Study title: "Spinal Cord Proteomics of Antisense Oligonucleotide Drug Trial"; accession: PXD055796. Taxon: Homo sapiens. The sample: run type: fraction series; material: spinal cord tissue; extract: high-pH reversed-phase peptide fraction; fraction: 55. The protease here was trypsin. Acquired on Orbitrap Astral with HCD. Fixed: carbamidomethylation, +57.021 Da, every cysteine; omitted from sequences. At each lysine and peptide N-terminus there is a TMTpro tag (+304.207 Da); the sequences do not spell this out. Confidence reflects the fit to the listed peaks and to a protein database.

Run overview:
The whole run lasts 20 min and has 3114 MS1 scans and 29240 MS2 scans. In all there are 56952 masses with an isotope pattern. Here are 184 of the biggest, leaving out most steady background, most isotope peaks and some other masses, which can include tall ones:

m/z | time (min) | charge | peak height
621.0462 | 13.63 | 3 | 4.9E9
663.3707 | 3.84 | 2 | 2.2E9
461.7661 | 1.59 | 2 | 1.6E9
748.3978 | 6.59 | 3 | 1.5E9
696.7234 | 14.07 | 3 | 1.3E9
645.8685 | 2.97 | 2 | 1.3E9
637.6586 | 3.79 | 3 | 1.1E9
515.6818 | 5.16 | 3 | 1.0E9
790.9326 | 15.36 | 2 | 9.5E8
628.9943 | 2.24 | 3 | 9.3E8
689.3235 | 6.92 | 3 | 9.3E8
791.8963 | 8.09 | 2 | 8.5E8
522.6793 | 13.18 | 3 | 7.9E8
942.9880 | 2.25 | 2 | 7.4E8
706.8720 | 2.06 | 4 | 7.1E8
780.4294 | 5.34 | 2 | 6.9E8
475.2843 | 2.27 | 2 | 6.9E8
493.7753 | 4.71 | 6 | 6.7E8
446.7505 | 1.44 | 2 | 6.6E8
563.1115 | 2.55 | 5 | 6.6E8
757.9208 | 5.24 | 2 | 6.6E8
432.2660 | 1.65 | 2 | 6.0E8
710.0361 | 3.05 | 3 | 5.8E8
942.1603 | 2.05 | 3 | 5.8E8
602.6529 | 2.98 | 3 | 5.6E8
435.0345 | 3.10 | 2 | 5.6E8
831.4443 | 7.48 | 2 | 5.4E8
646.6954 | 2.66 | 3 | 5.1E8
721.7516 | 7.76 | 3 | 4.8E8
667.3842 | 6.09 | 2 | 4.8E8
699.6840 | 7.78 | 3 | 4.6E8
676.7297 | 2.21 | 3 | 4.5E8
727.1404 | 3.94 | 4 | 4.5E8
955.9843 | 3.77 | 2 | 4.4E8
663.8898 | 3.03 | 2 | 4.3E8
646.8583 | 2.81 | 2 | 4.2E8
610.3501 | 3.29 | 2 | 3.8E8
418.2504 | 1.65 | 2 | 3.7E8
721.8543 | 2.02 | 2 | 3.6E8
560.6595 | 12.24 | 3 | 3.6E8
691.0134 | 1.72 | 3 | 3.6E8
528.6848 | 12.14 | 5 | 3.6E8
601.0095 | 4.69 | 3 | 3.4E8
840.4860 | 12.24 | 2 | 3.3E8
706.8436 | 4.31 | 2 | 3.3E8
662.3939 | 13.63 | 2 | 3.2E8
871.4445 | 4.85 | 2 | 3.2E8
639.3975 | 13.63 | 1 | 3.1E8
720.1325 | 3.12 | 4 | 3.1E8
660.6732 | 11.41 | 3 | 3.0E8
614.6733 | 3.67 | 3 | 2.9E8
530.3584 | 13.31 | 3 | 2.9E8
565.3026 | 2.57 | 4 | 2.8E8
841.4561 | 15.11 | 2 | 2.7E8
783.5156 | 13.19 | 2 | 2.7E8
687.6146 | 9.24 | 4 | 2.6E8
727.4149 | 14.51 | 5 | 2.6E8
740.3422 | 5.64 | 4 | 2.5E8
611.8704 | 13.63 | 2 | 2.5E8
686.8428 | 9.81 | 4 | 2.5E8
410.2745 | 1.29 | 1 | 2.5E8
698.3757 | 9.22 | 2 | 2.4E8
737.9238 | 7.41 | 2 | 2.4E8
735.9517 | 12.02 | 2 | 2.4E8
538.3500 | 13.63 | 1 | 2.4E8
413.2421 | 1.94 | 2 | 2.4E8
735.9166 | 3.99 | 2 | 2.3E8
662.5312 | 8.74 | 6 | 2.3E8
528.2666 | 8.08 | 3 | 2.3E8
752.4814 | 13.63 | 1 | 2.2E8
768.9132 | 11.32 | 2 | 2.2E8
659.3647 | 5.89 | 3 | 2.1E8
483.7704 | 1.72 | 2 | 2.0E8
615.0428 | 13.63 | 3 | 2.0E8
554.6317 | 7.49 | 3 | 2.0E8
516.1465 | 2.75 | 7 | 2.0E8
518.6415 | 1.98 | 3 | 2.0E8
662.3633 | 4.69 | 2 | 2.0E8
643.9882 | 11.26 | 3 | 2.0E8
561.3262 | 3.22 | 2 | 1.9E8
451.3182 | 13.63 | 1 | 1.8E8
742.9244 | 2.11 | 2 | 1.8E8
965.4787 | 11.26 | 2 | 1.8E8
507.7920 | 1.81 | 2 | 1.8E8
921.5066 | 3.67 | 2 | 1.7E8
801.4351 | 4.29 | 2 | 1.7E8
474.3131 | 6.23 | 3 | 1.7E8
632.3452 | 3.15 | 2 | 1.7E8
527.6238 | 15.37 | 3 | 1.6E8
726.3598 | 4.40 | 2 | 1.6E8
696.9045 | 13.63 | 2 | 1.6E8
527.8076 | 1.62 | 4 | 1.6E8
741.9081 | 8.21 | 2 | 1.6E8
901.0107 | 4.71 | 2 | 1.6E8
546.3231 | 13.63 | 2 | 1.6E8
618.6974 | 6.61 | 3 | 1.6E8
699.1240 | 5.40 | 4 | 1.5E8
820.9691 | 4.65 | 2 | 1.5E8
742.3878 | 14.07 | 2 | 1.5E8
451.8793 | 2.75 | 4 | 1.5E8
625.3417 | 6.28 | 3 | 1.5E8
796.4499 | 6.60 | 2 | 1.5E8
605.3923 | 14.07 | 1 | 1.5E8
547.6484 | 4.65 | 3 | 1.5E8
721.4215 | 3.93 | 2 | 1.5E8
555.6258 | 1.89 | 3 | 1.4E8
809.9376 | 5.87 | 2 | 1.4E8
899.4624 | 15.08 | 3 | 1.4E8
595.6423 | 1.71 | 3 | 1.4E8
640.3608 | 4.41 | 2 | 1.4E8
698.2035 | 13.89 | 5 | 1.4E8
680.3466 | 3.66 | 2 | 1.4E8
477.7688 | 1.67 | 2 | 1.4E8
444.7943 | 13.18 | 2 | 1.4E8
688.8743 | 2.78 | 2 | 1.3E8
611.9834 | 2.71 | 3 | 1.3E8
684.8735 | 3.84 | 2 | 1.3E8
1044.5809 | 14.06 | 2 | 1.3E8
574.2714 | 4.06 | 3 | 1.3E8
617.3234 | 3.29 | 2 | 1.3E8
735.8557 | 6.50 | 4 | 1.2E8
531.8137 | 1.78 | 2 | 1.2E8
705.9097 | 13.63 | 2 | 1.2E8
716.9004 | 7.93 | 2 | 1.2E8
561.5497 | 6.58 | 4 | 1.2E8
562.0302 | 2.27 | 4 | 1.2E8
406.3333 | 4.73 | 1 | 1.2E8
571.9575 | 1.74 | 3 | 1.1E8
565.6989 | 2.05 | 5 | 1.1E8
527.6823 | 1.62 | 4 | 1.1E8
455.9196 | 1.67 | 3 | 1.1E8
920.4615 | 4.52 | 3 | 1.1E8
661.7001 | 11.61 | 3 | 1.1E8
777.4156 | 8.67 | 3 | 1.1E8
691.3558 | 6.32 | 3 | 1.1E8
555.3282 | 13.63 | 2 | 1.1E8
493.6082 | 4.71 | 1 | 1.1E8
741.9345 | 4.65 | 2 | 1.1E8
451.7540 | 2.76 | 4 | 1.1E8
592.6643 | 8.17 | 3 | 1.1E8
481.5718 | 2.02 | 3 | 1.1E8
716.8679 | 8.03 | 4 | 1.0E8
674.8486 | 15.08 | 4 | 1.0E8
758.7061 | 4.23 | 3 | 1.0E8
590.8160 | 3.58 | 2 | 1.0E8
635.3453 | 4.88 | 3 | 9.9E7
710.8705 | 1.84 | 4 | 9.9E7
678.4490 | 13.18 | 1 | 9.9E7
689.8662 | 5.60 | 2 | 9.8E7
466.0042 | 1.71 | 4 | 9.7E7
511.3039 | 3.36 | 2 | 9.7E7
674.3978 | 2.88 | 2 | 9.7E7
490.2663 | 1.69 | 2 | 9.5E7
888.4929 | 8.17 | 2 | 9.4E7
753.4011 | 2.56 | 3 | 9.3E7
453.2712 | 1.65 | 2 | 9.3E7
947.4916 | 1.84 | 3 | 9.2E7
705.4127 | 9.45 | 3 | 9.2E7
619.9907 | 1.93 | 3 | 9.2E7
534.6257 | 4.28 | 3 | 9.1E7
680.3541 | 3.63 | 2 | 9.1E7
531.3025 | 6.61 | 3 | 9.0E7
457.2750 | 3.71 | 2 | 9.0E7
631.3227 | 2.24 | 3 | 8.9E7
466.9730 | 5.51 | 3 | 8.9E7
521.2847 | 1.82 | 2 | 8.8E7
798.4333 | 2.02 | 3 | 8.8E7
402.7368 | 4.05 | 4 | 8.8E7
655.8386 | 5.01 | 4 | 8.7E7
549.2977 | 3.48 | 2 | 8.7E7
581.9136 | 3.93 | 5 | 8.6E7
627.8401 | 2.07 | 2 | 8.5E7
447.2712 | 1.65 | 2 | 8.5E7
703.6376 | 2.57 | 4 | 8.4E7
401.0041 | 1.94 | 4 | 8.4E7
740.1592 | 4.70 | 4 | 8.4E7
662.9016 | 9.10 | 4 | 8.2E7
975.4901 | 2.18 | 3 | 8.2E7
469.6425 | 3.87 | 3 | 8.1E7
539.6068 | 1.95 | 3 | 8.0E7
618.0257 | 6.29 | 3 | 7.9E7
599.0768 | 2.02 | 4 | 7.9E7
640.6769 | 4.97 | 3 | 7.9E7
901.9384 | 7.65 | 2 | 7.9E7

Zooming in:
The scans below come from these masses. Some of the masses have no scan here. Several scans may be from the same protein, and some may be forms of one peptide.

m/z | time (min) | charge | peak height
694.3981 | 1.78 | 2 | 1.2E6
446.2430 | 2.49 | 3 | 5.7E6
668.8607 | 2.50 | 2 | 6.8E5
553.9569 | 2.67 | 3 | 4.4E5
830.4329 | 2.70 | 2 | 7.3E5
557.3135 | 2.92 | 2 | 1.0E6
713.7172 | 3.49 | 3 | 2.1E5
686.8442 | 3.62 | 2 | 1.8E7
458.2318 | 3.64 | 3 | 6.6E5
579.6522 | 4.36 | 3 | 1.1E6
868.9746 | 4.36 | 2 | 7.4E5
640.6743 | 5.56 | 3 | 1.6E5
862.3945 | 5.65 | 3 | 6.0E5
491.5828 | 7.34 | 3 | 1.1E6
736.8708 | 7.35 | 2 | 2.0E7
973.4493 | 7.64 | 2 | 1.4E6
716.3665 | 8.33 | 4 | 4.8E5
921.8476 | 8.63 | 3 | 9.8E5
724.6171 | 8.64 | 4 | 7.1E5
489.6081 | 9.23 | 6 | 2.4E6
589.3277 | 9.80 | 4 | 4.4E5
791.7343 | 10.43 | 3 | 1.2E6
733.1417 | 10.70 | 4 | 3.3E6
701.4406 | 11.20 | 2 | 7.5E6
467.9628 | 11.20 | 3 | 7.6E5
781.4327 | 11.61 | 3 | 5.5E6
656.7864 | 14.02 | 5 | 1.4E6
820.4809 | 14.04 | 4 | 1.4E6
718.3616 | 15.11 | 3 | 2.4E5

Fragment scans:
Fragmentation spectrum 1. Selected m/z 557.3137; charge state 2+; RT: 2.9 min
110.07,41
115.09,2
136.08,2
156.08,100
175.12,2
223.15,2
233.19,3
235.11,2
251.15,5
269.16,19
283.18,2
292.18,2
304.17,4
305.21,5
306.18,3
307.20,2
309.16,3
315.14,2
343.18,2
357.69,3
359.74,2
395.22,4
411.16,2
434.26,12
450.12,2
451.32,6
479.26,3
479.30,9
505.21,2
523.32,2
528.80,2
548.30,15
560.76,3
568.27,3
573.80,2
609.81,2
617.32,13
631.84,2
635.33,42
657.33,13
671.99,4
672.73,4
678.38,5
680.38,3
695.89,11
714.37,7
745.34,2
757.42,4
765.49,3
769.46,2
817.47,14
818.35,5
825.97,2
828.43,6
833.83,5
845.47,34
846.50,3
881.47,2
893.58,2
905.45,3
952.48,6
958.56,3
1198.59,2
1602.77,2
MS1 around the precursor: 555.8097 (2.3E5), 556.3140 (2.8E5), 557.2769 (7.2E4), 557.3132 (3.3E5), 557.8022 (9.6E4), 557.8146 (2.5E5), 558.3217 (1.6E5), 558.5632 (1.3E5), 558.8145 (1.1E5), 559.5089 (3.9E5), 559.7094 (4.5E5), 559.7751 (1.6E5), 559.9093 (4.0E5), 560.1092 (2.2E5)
Interpretation: ENSPLLH
Match probability: 90%
Source protein: Catenin alpha-3 (CTNNA3, Q9UI47)
Annotation: 156.08 = y(1), 269.16 = y(2), 479.30 = y(4), 680.38 = y(6), 434.26 = b(1), 548.30 = b(2), 635.33 = b(3), 845.47 = b(5), 958.56 = b(6), 251.15 = y(2)-H2O, 617.32 = b(3)-H2O, 714.37 = b(4)-H2O, 828.43 = b(5)-NH3, 817.47 = a(5), 110.07 = Imm-H, 305.21 = whole tag

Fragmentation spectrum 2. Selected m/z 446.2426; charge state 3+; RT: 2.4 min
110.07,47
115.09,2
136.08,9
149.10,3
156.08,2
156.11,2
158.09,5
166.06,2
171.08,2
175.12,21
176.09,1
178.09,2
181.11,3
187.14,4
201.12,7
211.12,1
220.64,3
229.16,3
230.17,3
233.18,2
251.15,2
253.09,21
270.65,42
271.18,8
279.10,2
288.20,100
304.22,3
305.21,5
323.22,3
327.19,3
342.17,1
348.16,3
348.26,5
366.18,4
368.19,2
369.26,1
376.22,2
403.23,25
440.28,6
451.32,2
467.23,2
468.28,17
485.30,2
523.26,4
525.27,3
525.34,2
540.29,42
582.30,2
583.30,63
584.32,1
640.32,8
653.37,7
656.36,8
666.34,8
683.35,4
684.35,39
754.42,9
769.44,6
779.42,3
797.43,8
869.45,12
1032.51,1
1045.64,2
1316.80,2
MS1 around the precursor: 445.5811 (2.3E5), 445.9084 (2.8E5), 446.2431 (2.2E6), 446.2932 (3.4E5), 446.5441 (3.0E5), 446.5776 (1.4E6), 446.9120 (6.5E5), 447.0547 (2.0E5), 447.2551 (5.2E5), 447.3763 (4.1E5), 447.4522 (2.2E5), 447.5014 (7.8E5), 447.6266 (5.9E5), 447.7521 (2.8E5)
Interpretation: YDTIHDIR
Match probability: 99%
Source protein: Catenin alpha-3 (CTNNA3, Q9UI47)
Annotation: 175.12 = y(1), 288.20 = y(2), 403.23 = y(3), 540.29 = y(4), 270.65 = y(4)^2+, 653.37 = y(5), 327.19 = y(5)^2+, 754.42 = y(6), 869.45 = y(7), 468.28 = b(1), 583.30 = b(2), 684.35 = b(3), 797.43 = b(4), 525.27 = b(6)^2+, 158.09 = y(1)-NH3, 271.18 = y(2)-NH3, 523.26 = y(4)-NH3, 666.34 = b(3)-H2O, 779.42 = b(4)-H2O, 440.28 = a(1), 656.36 = a(3), 769.44 = a(4), 251.15 = int IH, 253.09 = int HD, 366.18 = int IHD, 467.23 = int DTIH, 110.07 = Imm-H, 136.08 = Imm-Y, 305.21 = whole tag

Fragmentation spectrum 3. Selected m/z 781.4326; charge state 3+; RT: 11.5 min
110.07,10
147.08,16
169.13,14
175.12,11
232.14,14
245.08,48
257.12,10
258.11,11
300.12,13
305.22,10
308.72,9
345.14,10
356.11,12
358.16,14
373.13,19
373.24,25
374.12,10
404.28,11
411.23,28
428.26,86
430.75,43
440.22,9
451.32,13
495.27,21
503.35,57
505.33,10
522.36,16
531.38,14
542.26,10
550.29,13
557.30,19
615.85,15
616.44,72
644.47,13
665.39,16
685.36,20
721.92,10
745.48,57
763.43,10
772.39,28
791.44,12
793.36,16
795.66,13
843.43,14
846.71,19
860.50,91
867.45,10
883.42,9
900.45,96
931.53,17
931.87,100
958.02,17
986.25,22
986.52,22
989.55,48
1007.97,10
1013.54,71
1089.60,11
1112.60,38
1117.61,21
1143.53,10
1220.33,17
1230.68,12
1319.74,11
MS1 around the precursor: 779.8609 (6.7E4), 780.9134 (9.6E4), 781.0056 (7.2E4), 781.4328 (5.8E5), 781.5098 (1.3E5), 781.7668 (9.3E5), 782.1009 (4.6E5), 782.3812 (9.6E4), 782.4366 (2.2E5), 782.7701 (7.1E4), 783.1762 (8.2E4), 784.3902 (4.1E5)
Interpretation: VVIEDEQLVLGASQEPVGR
Match probability: 99%
Source protein: Twinfilin-2 (TWF2, Q6IBS0)
Annotation: 175.12 = y(1), 232.14 = y(2), 428.26 = y(4), 557.30 = y(5), 685.36 = y(6), 772.39 = y(7), 843.43 = y(8), 900.45 = y(9), 1013.54 = y(10), 1112.60 = y(11), 404.28 = b(1), 503.35 = b(2), 616.44 = b(3), 745.48 = b(4), 860.50 = b(5), 989.55 = b(6), 1117.61 = b(7), 1230.68 = b(8), 411.23 = y(4)-NH3, 883.42 = y(9)-NH3, 245.08 = int ED, 258.11 = int EQ, 345.14 = int SQE, 356.11 = int EDE-H2O, 358.16 = int IED, 373.13 = int DEQ, 374.12 = int EDE

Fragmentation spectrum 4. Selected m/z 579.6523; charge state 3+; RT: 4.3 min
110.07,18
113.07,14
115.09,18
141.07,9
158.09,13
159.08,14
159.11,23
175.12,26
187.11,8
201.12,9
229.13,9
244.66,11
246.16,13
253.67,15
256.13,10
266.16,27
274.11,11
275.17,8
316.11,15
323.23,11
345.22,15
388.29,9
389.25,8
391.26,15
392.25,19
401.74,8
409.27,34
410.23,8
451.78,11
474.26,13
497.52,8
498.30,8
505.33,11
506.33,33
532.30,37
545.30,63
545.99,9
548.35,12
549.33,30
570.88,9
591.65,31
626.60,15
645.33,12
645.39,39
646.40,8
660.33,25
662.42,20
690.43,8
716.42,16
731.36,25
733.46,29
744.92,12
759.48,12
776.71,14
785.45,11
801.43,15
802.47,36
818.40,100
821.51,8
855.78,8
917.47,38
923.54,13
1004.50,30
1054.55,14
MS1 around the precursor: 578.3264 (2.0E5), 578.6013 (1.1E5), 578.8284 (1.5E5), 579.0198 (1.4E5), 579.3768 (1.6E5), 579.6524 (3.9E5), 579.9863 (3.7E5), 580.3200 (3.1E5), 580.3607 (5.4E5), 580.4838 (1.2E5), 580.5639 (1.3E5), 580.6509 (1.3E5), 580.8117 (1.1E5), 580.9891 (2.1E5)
Interpretation: SR(cit)LASVSADAEVAR
Match probability: 90%
Source protein: Microtubule-associated protein 2 (MAP2, P11137)
Annotation: 175.12 = y(1), 246.16 = y(2), 345.22 = y(3), 474.26 = y(4), 545.30 = y(5), 660.33 = y(6), 731.36 = y(7), 818.40 = y(8), 917.47 = y(9), 1004.50 = y(10), 392.25 = b(1), 549.33 = b(2), 275.17 = b(2)^2+, 662.42 = b(3), 733.46 = b(4), 158.09 = y(1)-NH3, 229.13 = y(2)-NH3, 532.30 = b(2)-NH3, 266.16 = b(2)-H2O^2+, 645.39 = b(3)-NH3, 716.42 = b(4)-NH3, 802.47 = b(5)-H2O, 401.74 = b(5)-H2O^2+, 141.07 = int AS-H2O, 159.08 = int AS, 159.11 = int SV-CO, 187.11 = int SV, 274.11 = int SAD, 316.11 = int DAE

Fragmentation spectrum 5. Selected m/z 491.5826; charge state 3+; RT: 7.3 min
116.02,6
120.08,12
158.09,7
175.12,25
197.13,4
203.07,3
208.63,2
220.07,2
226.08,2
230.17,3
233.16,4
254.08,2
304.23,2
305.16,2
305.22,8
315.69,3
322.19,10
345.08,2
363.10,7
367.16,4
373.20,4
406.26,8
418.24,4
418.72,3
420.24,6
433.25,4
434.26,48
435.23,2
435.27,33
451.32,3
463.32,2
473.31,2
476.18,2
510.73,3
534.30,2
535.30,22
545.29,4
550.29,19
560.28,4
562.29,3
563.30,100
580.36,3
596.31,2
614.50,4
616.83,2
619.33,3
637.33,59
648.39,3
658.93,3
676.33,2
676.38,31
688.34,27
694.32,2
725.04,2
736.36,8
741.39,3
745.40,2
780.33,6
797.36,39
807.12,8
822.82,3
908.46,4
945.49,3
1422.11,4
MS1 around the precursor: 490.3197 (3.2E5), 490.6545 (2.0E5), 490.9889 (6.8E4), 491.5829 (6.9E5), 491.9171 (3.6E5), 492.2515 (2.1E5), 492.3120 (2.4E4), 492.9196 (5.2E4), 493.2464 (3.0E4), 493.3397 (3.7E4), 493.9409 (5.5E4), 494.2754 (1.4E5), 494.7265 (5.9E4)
Interpretation: EELCSDLFR
Match probability: 99%
Source protein: Heat shock 70 kDa protein 1A (HSPA1A, P0DMV8) (or a close relative)
Annotation: 175.12 = y(1), 322.19 = y(2), 435.27 = y(3), 550.29 = y(4), 637.33 = y(5), 797.36 = y(6), 434.26 = b(1), 563.30 = b(2), 676.38 = b(3), 158.09 = y(1)-NH3, 305.16 = y(2)-NH3, 418.24 = y(3)-NH3, 780.33 = y(6)-NH3, 545.29 = b(2)-H2O, 406.26 = a(1), 535.30 = a(2), 648.39 = a(3), 203.07 = int SD, 345.08 = int CSD-H2O, 363.10 = int CSD, 476.18 = int LCSD, 120.08 = Imm-F, 305.22 = whole tag

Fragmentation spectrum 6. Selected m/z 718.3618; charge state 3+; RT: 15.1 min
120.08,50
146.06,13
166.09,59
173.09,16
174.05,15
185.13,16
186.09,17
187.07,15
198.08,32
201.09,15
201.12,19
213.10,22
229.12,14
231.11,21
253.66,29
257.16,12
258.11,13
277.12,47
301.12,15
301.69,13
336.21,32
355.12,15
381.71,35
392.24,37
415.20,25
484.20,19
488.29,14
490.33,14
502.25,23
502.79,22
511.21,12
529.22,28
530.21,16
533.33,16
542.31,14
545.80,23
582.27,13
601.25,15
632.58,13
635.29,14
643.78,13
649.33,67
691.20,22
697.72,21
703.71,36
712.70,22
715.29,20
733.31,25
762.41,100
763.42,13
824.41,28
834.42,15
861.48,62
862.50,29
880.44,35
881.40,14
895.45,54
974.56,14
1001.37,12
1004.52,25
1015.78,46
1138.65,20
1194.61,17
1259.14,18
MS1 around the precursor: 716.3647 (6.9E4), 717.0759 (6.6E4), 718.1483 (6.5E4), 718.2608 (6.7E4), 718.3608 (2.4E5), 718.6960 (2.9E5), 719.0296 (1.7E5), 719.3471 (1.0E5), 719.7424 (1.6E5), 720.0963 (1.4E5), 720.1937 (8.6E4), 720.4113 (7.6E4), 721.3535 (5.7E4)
Interpretation: SPCIVLADADLDNAVEF
Match probability: 90%
Source protein: Aldehyde dehydrogenase 1A1 (ALDH1A1, P00352)
Annotation: 166.09 = y(1), 392.24 = b(1), 649.33 = b(3), 762.41 = b(4), 861.48 = b(5), 974.56 = b(6), 277.12 = y(2)-H2O, 258.11 = int ADA, 120.08 = Imm-F

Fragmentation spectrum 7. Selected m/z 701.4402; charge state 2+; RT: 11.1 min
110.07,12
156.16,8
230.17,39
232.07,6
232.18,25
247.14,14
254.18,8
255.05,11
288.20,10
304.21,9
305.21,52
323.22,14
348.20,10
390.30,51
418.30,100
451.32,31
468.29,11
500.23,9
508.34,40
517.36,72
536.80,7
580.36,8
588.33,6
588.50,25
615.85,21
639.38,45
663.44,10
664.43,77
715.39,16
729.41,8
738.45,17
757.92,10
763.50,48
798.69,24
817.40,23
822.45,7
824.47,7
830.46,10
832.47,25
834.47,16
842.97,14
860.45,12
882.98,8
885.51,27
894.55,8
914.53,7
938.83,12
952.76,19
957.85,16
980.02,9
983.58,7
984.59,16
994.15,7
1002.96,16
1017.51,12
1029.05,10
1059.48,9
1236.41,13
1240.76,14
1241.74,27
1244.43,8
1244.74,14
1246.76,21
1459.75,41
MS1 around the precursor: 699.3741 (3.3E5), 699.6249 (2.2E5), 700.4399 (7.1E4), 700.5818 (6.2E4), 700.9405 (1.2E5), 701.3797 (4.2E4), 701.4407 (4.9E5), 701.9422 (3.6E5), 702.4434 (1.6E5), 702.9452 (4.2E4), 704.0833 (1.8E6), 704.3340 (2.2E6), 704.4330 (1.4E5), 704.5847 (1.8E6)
Interpretation: LVFVMGK
Match probability: 99%
Source protein: Profilin-2 (PFN2, P35080)
Annotation: 451.32 = y(1), 508.34 = y(2), 639.38 = y(3), 738.45 = y(4), 885.51 = y(5), 984.59 = y(6), 418.30 = b(1), 517.36 = b(2), 664.43 = b(3), 763.50 = b(4), 894.55 = b(5), 390.30 = a(1), 247.14 = int VF, 305.21 = whole tag

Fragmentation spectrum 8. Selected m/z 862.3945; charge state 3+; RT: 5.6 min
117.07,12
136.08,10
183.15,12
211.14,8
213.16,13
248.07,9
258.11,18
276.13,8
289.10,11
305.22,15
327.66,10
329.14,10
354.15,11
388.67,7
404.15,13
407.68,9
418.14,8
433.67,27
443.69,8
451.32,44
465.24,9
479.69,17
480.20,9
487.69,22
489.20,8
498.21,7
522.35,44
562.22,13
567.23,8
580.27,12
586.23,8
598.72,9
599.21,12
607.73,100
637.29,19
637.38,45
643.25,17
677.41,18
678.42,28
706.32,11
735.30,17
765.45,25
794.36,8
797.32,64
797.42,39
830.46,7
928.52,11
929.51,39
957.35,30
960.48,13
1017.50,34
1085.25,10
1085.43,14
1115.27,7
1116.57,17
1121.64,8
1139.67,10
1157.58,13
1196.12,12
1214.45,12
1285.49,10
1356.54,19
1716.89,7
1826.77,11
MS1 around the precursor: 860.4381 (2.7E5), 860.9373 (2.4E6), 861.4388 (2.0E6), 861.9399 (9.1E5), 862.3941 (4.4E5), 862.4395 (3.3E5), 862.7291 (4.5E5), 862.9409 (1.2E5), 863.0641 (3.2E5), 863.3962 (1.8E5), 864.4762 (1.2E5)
Interpretation: CDGCCQEAAIVGYCDAK
Match probability: 99%
Source protein: Profilin-2 (PFN2, P35080)
Annotation: 451.32 = y(1), 522.35 = y(2), 637.38 = y(3), 797.42 = y(4), 960.48 = y(5), 1017.50 = y(6), 1116.57 = y(7), 465.24 = b(1), 580.27 = b(2), 637.29 = b(3), 797.32 = b(4), 957.35 = b(5), 1085.43 = b(6), 1214.45 = b(7), 1285.49 = b(8), 1356.54 = b(9), 329.14 = int QEA, 418.14 = int CQE, 136.08 = Imm-Y, 305.22 = whole tag

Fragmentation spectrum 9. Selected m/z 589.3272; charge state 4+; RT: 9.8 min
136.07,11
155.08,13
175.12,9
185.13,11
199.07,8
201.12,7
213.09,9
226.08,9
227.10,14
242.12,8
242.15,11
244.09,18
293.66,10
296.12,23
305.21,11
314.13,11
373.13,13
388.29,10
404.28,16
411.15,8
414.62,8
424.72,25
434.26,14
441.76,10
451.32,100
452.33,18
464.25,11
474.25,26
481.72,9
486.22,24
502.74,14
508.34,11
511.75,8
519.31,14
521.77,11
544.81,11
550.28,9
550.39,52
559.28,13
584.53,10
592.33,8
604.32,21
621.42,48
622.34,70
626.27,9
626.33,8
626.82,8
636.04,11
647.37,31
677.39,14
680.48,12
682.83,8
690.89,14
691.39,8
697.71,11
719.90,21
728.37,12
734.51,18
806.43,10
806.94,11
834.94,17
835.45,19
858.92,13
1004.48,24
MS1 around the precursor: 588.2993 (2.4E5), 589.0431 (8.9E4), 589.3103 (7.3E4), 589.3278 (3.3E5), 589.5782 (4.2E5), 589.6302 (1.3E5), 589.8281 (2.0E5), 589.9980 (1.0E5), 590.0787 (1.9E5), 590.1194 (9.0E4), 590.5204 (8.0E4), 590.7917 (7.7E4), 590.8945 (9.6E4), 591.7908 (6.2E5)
Interpretation: ETSPESSLIQDEIAVK
Match probability: 90%
Source protein: Microtubule-associated protein 2 (MAP2, P11137)
Annotation: 451.32 = y(1), 550.39 = y(2), 621.42 = y(3), 734.51 = y(4), 434.26 = b(1), 622.34 = b(3), 544.81 = y(7)-H2O^2+, 604.32 = b(3)-H2O, 1004.48 = b(7)-H2O, 296.12 = int SPE-H2O, 314.13 = int SPE, 373.13 = int QDE, 486.22 = int IQDE, 305.21 = whole tag

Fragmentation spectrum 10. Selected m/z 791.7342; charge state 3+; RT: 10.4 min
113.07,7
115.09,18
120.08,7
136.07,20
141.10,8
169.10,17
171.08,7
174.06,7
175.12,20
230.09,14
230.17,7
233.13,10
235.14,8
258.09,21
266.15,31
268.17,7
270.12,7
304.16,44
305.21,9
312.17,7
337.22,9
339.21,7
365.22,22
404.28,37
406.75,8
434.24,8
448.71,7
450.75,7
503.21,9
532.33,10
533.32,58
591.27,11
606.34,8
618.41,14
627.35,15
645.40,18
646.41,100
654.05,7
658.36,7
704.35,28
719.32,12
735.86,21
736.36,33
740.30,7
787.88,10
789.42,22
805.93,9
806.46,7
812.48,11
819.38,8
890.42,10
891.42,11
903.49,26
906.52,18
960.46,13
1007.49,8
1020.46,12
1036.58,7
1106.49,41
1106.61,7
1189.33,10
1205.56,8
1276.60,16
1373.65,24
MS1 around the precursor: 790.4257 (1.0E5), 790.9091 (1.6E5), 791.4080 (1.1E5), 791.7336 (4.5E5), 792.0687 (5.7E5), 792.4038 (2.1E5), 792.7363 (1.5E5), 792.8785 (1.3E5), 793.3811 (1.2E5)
Interpretation: VEIPCPPAVSEADLATDER
Match probability: 99%
Source protein: Microtubule-associated protein 2 (MAP2, P11137)
Annotation: 175.12 = y(1), 304.16 = y(2), 591.27 = y(5), 704.35 = y(6), 819.38 = y(7), 890.42 = y(8), 1106.49 = y(10), 1205.56 = y(11), 1276.60 = y(12), 1373.65 = y(13), 735.86 = y(14)^2+, 404.28 = b(1), 533.32 = b(2), 646.41 = b(3), 903.49 = b(5), 503.21 = y(4)-NH3, 618.41 = a(3), 141.10 = int PA-CO, 169.10 = int PA, 230.09 = int PC-CO, 258.09 = int PC, 266.15 = int PPA, 268.17 = int PAV, 365.22 = int PPAV, 305.21 = whole tag, 736.36 = y(14)^2+ isotope, 891.42 = y(8) isotope

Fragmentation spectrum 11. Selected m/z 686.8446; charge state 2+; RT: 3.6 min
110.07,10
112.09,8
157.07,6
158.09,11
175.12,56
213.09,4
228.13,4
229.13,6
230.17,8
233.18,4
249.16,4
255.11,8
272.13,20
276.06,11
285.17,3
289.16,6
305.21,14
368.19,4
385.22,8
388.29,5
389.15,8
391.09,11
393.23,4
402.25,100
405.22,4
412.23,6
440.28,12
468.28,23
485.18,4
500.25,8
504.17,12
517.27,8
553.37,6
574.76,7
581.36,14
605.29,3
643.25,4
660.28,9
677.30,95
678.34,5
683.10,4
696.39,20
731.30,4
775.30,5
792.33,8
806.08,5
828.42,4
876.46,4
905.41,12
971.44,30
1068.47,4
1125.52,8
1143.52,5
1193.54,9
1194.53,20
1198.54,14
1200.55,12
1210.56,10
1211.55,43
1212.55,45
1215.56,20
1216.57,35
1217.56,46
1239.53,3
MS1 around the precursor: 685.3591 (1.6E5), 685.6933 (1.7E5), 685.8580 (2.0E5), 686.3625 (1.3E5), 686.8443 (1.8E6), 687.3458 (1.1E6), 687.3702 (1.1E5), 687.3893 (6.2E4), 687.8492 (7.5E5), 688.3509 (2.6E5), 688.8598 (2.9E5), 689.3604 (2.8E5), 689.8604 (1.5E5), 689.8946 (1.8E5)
Interpretation: YIDCDLNR
Match probability: 99%
Source protein: Aspartoacylase (ASPA, P45381)
Annotation: 175.12 = y(1), 289.16 = y(2), 402.25 = y(3), 517.27 = y(4), 677.30 = y(5), 792.33 = y(6), 905.41 = y(7), 468.28 = b(1), 581.36 = b(2), 696.39 = b(3), 971.44 = b(5), 158.09 = y(1)-NH3, 272.13 = y(2)-NH3, 385.22 = y(3)-NH3, 500.25 = y(4)-NH3, 660.28 = y(5)-NH3, 775.30 = y(6)-NH3, 440.28 = a(1), 553.37 = a(2), 678.34 = parent-NH3^2+, 228.13 = int LN, 276.06 = int DC, 389.15 = int IDC, 391.09 = int DCD, 504.17 = int IDCD, 112.09 = Imm-R-NH3, 305.21 = whole tag

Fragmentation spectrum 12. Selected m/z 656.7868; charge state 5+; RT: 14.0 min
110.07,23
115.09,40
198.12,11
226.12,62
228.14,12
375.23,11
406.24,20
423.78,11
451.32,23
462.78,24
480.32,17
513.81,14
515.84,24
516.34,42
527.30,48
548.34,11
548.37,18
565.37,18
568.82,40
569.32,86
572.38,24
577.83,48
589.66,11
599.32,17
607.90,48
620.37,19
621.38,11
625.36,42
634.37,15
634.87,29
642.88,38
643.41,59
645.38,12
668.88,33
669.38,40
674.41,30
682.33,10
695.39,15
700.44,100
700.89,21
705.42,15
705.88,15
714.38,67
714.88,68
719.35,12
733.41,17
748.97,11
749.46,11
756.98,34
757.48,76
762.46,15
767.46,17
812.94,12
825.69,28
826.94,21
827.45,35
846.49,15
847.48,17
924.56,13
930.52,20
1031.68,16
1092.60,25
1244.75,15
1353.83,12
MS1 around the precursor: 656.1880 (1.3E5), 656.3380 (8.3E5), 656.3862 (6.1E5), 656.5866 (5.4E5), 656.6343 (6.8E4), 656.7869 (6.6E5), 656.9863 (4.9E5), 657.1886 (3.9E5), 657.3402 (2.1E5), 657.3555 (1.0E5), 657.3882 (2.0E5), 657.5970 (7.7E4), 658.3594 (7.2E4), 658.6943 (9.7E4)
Interpretation: IAANHLETLCPQIINAALALAARPK picked at isotope +2
Match probability: 99%
Source protein: Catenin alpha-3 (CTNNA3, Q9UI47)
Annotation: 451.32 = y(1), 548.37 = y(2), 423.78 = y(5)^2+, 480.32 = y(6)^2+, 515.84 = y(7)^2+, 572.38 = y(8)^2+, 607.90 = y(9)^2+, 643.41 = y(10)^2+, 700.44 = y(11)^2+, 756.98 = y(12)^2+, 930.52 = y(23)^3+, 674.41 = b(4), 406.24 = b(5)^2+, 924.56 = b(6), 462.78 = b(6)^2+, 527.30 = b(7)^2+, 577.83 = b(8)^2+, 634.37 = b(9)^2+, 714.38 = b(10)^2+, 826.94 = b(12)^2+, 568.82 = b(8)-H2O^2+, 569.32 = b(8)-NH3^2+, 625.36 = b(9)-H2O^2+, 705.88 = b(10)-NH3^2+, 198.12 = int PQ-CO, 226.12 = int PQ, 228.14 = int IN, 110.07 = Imm-H, 516.34 = y(7)^2+ isotope, 634.87 = b(9)^2+ isotope, 714.88 = b(10)^2+ isotope, 757.48 = y(12)^2+ isotope, 827.45 = b(12)^2+ isotope

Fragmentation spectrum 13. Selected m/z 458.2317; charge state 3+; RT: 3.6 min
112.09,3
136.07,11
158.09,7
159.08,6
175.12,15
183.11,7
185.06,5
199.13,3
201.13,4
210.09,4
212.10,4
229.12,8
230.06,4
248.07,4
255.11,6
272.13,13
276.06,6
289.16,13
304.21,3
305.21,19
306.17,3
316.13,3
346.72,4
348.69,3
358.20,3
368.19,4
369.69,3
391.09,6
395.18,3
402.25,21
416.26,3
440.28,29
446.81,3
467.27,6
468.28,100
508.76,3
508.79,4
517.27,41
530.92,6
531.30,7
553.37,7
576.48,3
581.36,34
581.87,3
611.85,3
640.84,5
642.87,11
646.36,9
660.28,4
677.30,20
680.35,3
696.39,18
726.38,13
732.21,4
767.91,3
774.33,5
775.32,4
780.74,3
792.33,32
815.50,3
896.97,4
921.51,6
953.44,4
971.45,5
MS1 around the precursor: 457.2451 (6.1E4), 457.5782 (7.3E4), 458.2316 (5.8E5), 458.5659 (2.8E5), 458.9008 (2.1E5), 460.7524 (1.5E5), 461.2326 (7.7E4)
The same neutral mass as scan 11, in a different charge state and at about the same time. Shared peaks include that scan's b(3), b(5), y(1), y(2), y(3), y(4), y(5) and y(6).
Interpretation: YIDCDLNR
Match probability: 99%
Source protein: Aspartoacylase (ASPA, P45381)
Annotation: 175.12 = y(1), 289.16 = y(2), 402.25 = y(3), 517.27 = y(4), 677.30 = y(5), 792.33 = y(6), 468.28 = b(1), 581.36 = b(2), 696.39 = b(3), 971.45 = b(5), 158.09 = y(1)-NH3, 272.13 = y(2)-NH3, 660.28 = y(5)-NH3, 774.33 = y(6)-H2O, 953.44 = b(5)-H2O, 440.28 = a(1), 553.37 = a(2), 201.13 = int ID-CO, 229.12 = int ID, 248.07 = int DC-CO, 276.06 = int DC, 391.09 = int DCD, 112.09 = Imm-R-NH3, 136.07 = Imm-Y, 305.21 = whole tag

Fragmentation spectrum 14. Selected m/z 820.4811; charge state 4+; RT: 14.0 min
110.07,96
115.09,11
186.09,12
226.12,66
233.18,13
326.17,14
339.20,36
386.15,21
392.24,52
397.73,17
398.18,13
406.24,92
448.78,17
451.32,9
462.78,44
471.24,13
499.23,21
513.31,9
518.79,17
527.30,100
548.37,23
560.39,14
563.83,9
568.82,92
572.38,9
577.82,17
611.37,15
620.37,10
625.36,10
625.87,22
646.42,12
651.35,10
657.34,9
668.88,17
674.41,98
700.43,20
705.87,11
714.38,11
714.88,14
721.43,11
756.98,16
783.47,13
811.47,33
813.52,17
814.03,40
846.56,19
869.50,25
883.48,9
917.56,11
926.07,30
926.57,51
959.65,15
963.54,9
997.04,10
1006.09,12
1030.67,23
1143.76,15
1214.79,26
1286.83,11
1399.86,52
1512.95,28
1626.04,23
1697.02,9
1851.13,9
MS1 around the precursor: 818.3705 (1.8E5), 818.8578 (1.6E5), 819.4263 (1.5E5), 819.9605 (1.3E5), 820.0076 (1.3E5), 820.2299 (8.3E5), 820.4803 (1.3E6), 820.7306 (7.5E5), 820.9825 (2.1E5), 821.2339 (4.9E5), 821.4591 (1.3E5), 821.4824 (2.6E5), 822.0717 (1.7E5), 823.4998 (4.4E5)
Interpretation: IAANHLETLCPQIINAALALAARPK picked at isotope +1
Match probability: 99%
Source protein: Catenin alpha-3 (CTNNA3, Q9UI47)
Annotation: 451.32 = y(1), 548.37 = y(2), 1030.67 = y(7), 1143.76 = y(8), 572.38 = y(8)^2+, 1214.79 = y(9), 1399.86 = y(11), 700.43 = y(11)^2+, 1512.95 = y(12), 756.98 = y(12)^2+, 1626.04 = y(13), 813.52 = y(13)^2+, 1851.13 = y(15), 926.07 = y(15)^2+, 1006.09 = y(16)^2+, 674.41 = b(4), 811.47 = b(5), 406.24 = b(5)^2+, 462.78 = b(6)^2+, 527.30 = b(7)^2+, 577.82 = b(8)^2+, 714.38 = b(10)^2+, 883.48 = b(13)^2+, 997.04 = b(15)^2+, 917.56 = y(15)-NH3^2+, 397.73 = b(5)-NH3^2+, 518.79 = b(7)-NH3^2+, 568.82 = b(8)-H2O^2+, 625.36 = b(9)-H2O^2+, 705.87 = b(10)-NH3^2+, 783.47 = a(5), 186.09 = int AN, 226.12 = int PQ, 339.20 = int PQI, 386.15 = int CPQ, 499.23 = int LCPQ, 110.07 = Imm-H, 625.87 = b(9)-H2O^2+ isotope, 714.88 = b(10)^2+ isotope, 926.57 = y(15)^2+ isotope

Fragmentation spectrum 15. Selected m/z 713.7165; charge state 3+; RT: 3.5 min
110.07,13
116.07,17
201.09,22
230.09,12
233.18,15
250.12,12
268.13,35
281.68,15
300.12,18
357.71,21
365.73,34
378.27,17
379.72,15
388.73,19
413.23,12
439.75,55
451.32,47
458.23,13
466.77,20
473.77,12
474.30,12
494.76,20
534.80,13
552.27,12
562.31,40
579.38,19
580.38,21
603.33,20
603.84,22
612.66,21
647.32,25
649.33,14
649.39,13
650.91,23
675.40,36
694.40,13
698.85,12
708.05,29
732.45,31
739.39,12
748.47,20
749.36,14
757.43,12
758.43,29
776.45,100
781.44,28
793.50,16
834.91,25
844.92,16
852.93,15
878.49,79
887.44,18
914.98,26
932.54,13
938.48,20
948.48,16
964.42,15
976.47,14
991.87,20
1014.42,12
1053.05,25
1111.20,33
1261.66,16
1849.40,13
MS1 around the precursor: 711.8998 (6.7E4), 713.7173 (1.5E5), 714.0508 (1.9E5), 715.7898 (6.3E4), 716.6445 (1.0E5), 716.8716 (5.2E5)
Interpretation: QELTPSTAEPSDQK
Match probability: 99%
Source protein: Microtubule-associated protein 2 (MAP2, P11137)
Annotation: 451.32 = y(1), 579.38 = y(2), 694.40 = y(3), 781.44 = y(4), 878.49 = y(5), 439.75 = y(5)^2+, 562.31 = b(2), 675.40 = b(3), 776.45 = b(4), 1261.66 = b(9), 281.68 = y(2)-NH3^2+, 844.92 = y(13)-H2O^2+, 758.43 = b(4)-H2O, 708.05 = parent-NH3^3+, 300.12 = int PSD

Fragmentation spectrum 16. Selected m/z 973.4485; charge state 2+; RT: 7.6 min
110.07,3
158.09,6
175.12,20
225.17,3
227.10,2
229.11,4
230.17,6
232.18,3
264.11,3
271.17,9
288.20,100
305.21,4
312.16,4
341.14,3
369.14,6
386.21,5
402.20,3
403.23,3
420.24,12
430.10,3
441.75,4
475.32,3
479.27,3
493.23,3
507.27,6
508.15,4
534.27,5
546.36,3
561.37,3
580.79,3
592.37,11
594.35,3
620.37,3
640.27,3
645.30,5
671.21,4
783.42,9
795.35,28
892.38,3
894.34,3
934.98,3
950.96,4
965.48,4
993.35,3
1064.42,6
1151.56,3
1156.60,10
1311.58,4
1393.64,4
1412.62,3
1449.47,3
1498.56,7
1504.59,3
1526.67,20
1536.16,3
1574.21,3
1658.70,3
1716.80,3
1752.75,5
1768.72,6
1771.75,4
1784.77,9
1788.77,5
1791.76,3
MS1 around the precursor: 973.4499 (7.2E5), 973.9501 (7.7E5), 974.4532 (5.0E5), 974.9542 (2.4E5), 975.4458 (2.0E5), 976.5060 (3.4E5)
Interpretation: DSLYVDGD(-h2o)CTMDIR
Match probability: 45%
Other candidates: DSLYVD(-h2o)GDCTMDIR (45%)
Localization is not certain.
Source protein: Profilin-2 (PFN2, P35080)
Annotation, taking the likeliest candidate: 175.12 = y(1), 288.20 = y(2), 403.23 = y(3), 534.27 = y(4), 795.35 = y(6), 1064.42 = y(9), 1526.67 = y(13), 420.24 = b(1), 507.27 = b(2), 620.37 = b(3), 783.42 = b(4), 1151.56 = b(8), 1311.58 = b(9), 1412.62 = b(10), 1658.70 = b(12), 158.09 = y(1)-NH3, 271.17 = y(2)-NH3, 386.21 = y(3)-NH3, 479.27 = a(2), 592.37 = a(3), 369.14 = int VDGD(-h2o), 430.10 = int DGD(-h2o)C, 508.15 = int CTMD, 305.21 = whole tag

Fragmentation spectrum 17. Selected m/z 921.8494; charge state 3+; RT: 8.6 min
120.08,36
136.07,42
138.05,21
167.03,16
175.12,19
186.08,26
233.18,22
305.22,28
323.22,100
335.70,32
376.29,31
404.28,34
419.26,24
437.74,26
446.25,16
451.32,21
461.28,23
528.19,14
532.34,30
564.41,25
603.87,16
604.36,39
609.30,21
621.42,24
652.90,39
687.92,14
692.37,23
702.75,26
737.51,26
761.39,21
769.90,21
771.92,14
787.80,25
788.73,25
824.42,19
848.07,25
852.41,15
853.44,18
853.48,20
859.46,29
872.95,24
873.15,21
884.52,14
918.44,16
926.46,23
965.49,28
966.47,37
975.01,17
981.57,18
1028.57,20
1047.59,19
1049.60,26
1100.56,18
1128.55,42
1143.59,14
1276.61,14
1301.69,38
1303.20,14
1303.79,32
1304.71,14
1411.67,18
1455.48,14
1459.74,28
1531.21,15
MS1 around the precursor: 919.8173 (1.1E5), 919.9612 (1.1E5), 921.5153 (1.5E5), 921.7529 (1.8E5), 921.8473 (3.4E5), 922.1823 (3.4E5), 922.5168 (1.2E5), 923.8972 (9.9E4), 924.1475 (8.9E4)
Interpretation: none found

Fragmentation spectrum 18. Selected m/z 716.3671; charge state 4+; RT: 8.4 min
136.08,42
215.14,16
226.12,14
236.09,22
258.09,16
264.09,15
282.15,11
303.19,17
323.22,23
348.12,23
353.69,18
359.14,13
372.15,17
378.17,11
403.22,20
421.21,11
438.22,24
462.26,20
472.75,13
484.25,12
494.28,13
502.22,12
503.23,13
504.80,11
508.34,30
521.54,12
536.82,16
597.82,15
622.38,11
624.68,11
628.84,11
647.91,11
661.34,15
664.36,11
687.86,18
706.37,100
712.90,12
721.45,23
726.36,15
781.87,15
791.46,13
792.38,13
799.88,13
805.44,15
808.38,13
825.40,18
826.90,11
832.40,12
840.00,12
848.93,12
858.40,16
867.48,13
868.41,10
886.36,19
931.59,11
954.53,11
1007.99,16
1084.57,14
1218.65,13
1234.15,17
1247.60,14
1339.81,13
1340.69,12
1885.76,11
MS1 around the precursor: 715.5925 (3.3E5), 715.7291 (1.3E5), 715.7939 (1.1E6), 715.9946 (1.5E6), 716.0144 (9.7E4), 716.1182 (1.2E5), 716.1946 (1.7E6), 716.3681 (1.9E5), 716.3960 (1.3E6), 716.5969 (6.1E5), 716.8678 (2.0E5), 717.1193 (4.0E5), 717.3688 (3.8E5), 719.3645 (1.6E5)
Interpretation: GGSEAVVTLEPCEGADTYVNGK picked at isotope +1
Match probability: 60%
Other candidates: another sequence or form (40%)
Source protein: Kinesin-like protein KIF1A (KIF1A, Q12756), if the peptide is right
Annotation: 508.34 = y(2), 622.38 = y(3), 721.45 = y(4), 706.37 = b(5), 805.44 = b(6), 867.48 = y(5)-NH3, 136.08 = Imm-Y

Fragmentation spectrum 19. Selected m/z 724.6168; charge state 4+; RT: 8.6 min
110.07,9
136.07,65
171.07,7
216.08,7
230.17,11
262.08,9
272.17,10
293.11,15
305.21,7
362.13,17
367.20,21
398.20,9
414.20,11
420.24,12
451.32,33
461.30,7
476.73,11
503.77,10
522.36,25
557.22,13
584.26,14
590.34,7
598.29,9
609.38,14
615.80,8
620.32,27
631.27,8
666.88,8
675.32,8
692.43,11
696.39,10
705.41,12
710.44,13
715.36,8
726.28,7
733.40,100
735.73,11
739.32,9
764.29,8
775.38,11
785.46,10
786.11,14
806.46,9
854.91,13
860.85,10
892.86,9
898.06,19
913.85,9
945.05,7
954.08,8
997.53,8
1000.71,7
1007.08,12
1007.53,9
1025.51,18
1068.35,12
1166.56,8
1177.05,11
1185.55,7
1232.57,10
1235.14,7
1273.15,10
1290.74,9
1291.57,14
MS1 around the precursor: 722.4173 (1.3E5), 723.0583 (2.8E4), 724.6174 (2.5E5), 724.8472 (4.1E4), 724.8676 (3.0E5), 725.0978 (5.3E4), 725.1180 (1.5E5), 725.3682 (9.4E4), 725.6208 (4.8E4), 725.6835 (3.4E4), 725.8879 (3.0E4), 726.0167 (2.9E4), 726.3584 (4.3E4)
Interpretation: DEAIYECTATNSLGEINTSAK
Match probability: 90%
Source protein: Receptor-type tyrosine-protein phosphatase F (PTPRF, P10586)
Annotation: 451.32 = y(1), 522.36 = y(2), 609.38 = y(3), 710.44 = y(4), 420.24 = b(1), 620.32 = b(3), 733.40 = b(4), 1025.51 = b(6), 1185.55 = b(7), 692.43 = y(4)-H2O, 806.46 = y(5)-H2O, 705.41 = a(4), 414.20 = int GEIN, 136.07 = Imm-Y, 305.21 = whole tag

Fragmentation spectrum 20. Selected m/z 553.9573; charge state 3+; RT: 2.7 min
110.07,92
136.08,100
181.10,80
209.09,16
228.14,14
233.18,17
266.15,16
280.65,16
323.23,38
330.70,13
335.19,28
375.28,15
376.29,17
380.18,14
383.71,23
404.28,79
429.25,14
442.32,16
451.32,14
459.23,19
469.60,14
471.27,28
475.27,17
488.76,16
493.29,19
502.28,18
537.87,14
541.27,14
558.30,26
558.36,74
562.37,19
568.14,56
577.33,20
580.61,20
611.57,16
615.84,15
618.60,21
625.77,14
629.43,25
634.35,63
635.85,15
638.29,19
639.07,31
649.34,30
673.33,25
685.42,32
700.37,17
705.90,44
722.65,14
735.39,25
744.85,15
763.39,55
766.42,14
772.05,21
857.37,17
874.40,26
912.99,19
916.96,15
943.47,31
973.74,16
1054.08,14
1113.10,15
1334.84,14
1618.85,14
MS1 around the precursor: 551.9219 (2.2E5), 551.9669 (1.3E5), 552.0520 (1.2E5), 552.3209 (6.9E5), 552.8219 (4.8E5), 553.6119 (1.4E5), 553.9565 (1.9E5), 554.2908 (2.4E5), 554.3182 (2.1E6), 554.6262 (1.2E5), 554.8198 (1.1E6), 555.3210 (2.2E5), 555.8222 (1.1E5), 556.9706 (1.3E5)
Interpretation: VPGVENSDSPAQR
Match probability: 99%
Source protein: Protein phosphatase 1 regulatory subunit 12C (PPP1R12C, Q9BZL4)
Annotation: 471.27 = y(4), 558.30 = y(5), 673.33 = y(6), 874.40 = y(8), 404.28 = b(1), 558.36 = b(3), 541.27 = y(5)-NH3, 857.37 = y(8)-NH3, 376.29 = a(1)

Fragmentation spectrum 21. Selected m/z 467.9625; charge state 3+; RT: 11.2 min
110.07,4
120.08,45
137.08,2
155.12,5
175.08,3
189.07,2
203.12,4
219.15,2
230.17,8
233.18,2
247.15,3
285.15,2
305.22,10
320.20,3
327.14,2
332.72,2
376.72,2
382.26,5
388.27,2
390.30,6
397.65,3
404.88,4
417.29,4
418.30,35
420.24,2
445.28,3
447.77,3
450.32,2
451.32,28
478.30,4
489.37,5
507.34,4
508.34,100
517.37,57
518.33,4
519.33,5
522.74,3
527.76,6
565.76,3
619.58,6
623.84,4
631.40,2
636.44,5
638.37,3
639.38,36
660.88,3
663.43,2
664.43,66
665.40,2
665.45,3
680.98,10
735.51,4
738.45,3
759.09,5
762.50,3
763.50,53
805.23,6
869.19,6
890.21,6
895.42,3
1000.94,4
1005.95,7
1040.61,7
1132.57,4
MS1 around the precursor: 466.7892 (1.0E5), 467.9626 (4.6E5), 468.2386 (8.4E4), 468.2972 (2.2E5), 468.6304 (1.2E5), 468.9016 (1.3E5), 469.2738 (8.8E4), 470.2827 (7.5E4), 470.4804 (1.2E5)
Same neutral mass as scan 7, at another charge and at about the same time. Recurring here: scan 7's b(1), b(2), b(3), b(4), y(1), y(2), y(3) and y(4).
Interpretation: LVFVMGK
Match probability: 99%
Source protein: Profilin-2 (PFN2, P35080)
Annotation: 451.32 = y(1), 508.34 = y(2), 639.38 = y(3), 320.20 = y(3)^2+, 738.45 = y(4), 418.30 = b(1), 517.37 = b(2), 664.43 = b(3), 763.50 = b(4), 390.30 = a(1), 489.37 = a(2), 636.44 = a(3), 735.51 = a(4), 189.07 = int MG, 219.15 = int VF-CO, 247.15 = int VF, 120.08 = Imm-F

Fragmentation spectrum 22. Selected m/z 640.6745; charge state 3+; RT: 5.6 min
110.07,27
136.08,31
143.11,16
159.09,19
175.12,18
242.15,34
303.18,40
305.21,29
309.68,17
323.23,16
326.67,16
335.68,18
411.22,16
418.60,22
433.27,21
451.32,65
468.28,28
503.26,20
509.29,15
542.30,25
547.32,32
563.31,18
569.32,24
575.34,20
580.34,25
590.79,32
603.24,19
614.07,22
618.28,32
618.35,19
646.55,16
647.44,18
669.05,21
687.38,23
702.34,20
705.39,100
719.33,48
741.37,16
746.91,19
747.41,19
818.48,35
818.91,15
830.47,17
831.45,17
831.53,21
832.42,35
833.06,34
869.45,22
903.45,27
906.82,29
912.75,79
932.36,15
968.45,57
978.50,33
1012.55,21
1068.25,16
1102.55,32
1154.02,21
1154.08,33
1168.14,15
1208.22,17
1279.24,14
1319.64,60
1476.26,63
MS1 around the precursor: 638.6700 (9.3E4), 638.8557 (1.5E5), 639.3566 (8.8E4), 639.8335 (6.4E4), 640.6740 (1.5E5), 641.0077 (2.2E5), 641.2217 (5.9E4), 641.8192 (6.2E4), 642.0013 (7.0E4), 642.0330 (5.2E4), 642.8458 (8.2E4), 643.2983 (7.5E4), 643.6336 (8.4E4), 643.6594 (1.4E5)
Interpretation: QNASLQAAITDAEQR
Match probability: 99%
Source protein: Keratin, type II cytoskeletal 78 (KRT78, Q8N1N4) (or a close relative), a common contaminant
Annotation: 175.12 = y(1), 303.18 = y(2), 503.26 = y(4), 618.28 = y(5), 719.33 = y(6), 832.42 = y(7), 903.45 = y(8), 1102.55 = y(10), 433.27 = b(1), 547.32 = b(2), 618.35 = b(3), 705.39 = b(4), 818.48 = b(5), 687.38 = b(4)-H2O, 305.21 = whole tag

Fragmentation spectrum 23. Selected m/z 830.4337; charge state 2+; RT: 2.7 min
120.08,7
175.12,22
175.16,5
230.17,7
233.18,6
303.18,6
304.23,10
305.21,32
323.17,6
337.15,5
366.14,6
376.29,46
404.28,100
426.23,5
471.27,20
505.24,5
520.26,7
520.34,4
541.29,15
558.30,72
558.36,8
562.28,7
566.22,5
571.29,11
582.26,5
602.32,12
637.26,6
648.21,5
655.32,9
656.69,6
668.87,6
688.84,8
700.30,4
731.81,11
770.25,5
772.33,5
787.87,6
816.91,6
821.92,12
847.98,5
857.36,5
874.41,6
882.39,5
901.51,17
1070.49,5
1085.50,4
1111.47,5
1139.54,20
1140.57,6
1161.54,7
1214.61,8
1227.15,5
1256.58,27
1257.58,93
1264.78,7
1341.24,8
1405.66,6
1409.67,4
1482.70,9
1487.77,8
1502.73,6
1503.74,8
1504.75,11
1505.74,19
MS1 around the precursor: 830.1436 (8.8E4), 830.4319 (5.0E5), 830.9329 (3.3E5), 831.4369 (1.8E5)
The same neutral mass as scan 20, in a different charge state and at about the same time. Recurring here: that scan's b(1), b(3), y(4) and y(5).
Interpretation: VPGVENSDSPAQR
Match probability: 99%
Source protein: Protein phosphatase 1 regulatory subunit 12C (PPP1R12C, Q9BZL4)
Annotation: 175.12 = y(1), 303.18 = y(2), 471.27 = y(4), 558.30 = y(5), 1256.58 = y(12), 404.28 = b(1), 558.36 = b(3), 376.29 = a(1), 821.92 = parent-NH3^2+, 305.21 = whole tag

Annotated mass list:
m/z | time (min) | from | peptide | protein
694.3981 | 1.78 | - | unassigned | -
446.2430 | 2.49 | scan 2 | YDTIHDIR | CTNNA3
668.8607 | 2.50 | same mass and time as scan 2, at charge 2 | YDTIHDIR | CTNNA3
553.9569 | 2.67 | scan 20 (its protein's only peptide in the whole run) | VPGVENSDSPAQR | PPP1R12C (rests on one peptide)
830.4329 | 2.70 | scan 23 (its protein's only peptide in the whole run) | VPGVENSDSPAQR | PPP1R12C (rests on one peptide)
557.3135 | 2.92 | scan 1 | ENSPLLH | CTNNA3
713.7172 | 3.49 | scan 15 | QELTPSTAEPSDQK | MAP2
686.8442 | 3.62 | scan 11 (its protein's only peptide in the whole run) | YIDCDLNR | ASPA (rests on one peptide)
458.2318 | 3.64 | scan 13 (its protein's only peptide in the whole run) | YIDCDLNR | ASPA (rests on one peptide)
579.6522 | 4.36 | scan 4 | SR(cit)LASVSADAEVAR | MAP2
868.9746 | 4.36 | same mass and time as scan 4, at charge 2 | SR(cit)LASVSADAEVAR | MAP2
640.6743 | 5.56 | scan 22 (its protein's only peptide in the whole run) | QNASLQAAITDAEQR | KRT78 (or a close relative), a contaminant (rests on one peptide)
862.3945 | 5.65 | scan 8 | CDGCCQEAAIVGYCDAK | PFN2
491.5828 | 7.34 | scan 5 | EELCSDLFR | HSPA1A (or a close relative)
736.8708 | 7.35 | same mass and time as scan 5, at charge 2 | EELCSDLFR | HSPA1A (or a close relative)
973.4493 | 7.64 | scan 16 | DSLYVDGD(-h2o)CTMDIR (site uncertain) | PFN2
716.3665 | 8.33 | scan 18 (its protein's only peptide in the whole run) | GGSEAVVTLEPCEGADTYVNGK picked at isotope +1 (uncertain) | KIF1A, if the peptide is right (rests on one peptide)
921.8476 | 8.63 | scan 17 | unassigned | -
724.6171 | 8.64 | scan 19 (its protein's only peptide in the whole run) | DEAIYECTATNSLGEINTSAK | PTPRF (rests on one peptide)
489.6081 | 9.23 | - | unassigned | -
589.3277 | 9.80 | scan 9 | ETSPESSLIQDEIAVK | MAP2
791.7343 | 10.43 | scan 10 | VEIPCPPAVSEADLATDER | MAP2
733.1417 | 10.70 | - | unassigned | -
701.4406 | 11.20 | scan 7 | LVFVMGK | PFN2
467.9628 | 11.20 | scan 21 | LVFVMGK | PFN2
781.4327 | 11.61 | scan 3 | VVIEDEQLVLGASQEPVGR | TWF2
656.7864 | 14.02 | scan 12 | IAANHLETLCPQIINAALALAARPK picked at isotope +2 | CTNNA3
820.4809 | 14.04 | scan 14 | IAANHLETLCPQIINAALALAARPK picked at isotope +1 | CTNNA3
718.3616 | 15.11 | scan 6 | SPCIVLADADLDNAVEF | ALDH1A1

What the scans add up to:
- Scans 1, 2, 12 and 14: 3 peptides of Catenin alpha-3 (CTNNA3, Q9UI47). These scans cover residues 213-219, 447-471 and 614-621 of its 895 residues.
- Scans 4, 9, 10 and 15: 4 peptides of Microtubule-associated protein 2 (MAP2, P11137). These scans cover residues 165-178, 817-830, 1153-1168 and 1171-1189 of its 1827 residues.
- Scans 7, 8, 16 and 21: 3 peptides of Profilin-2 (PFN2, P35080). These scans cover residues 13-29, 76-89 and 110-116 of its 140 residues.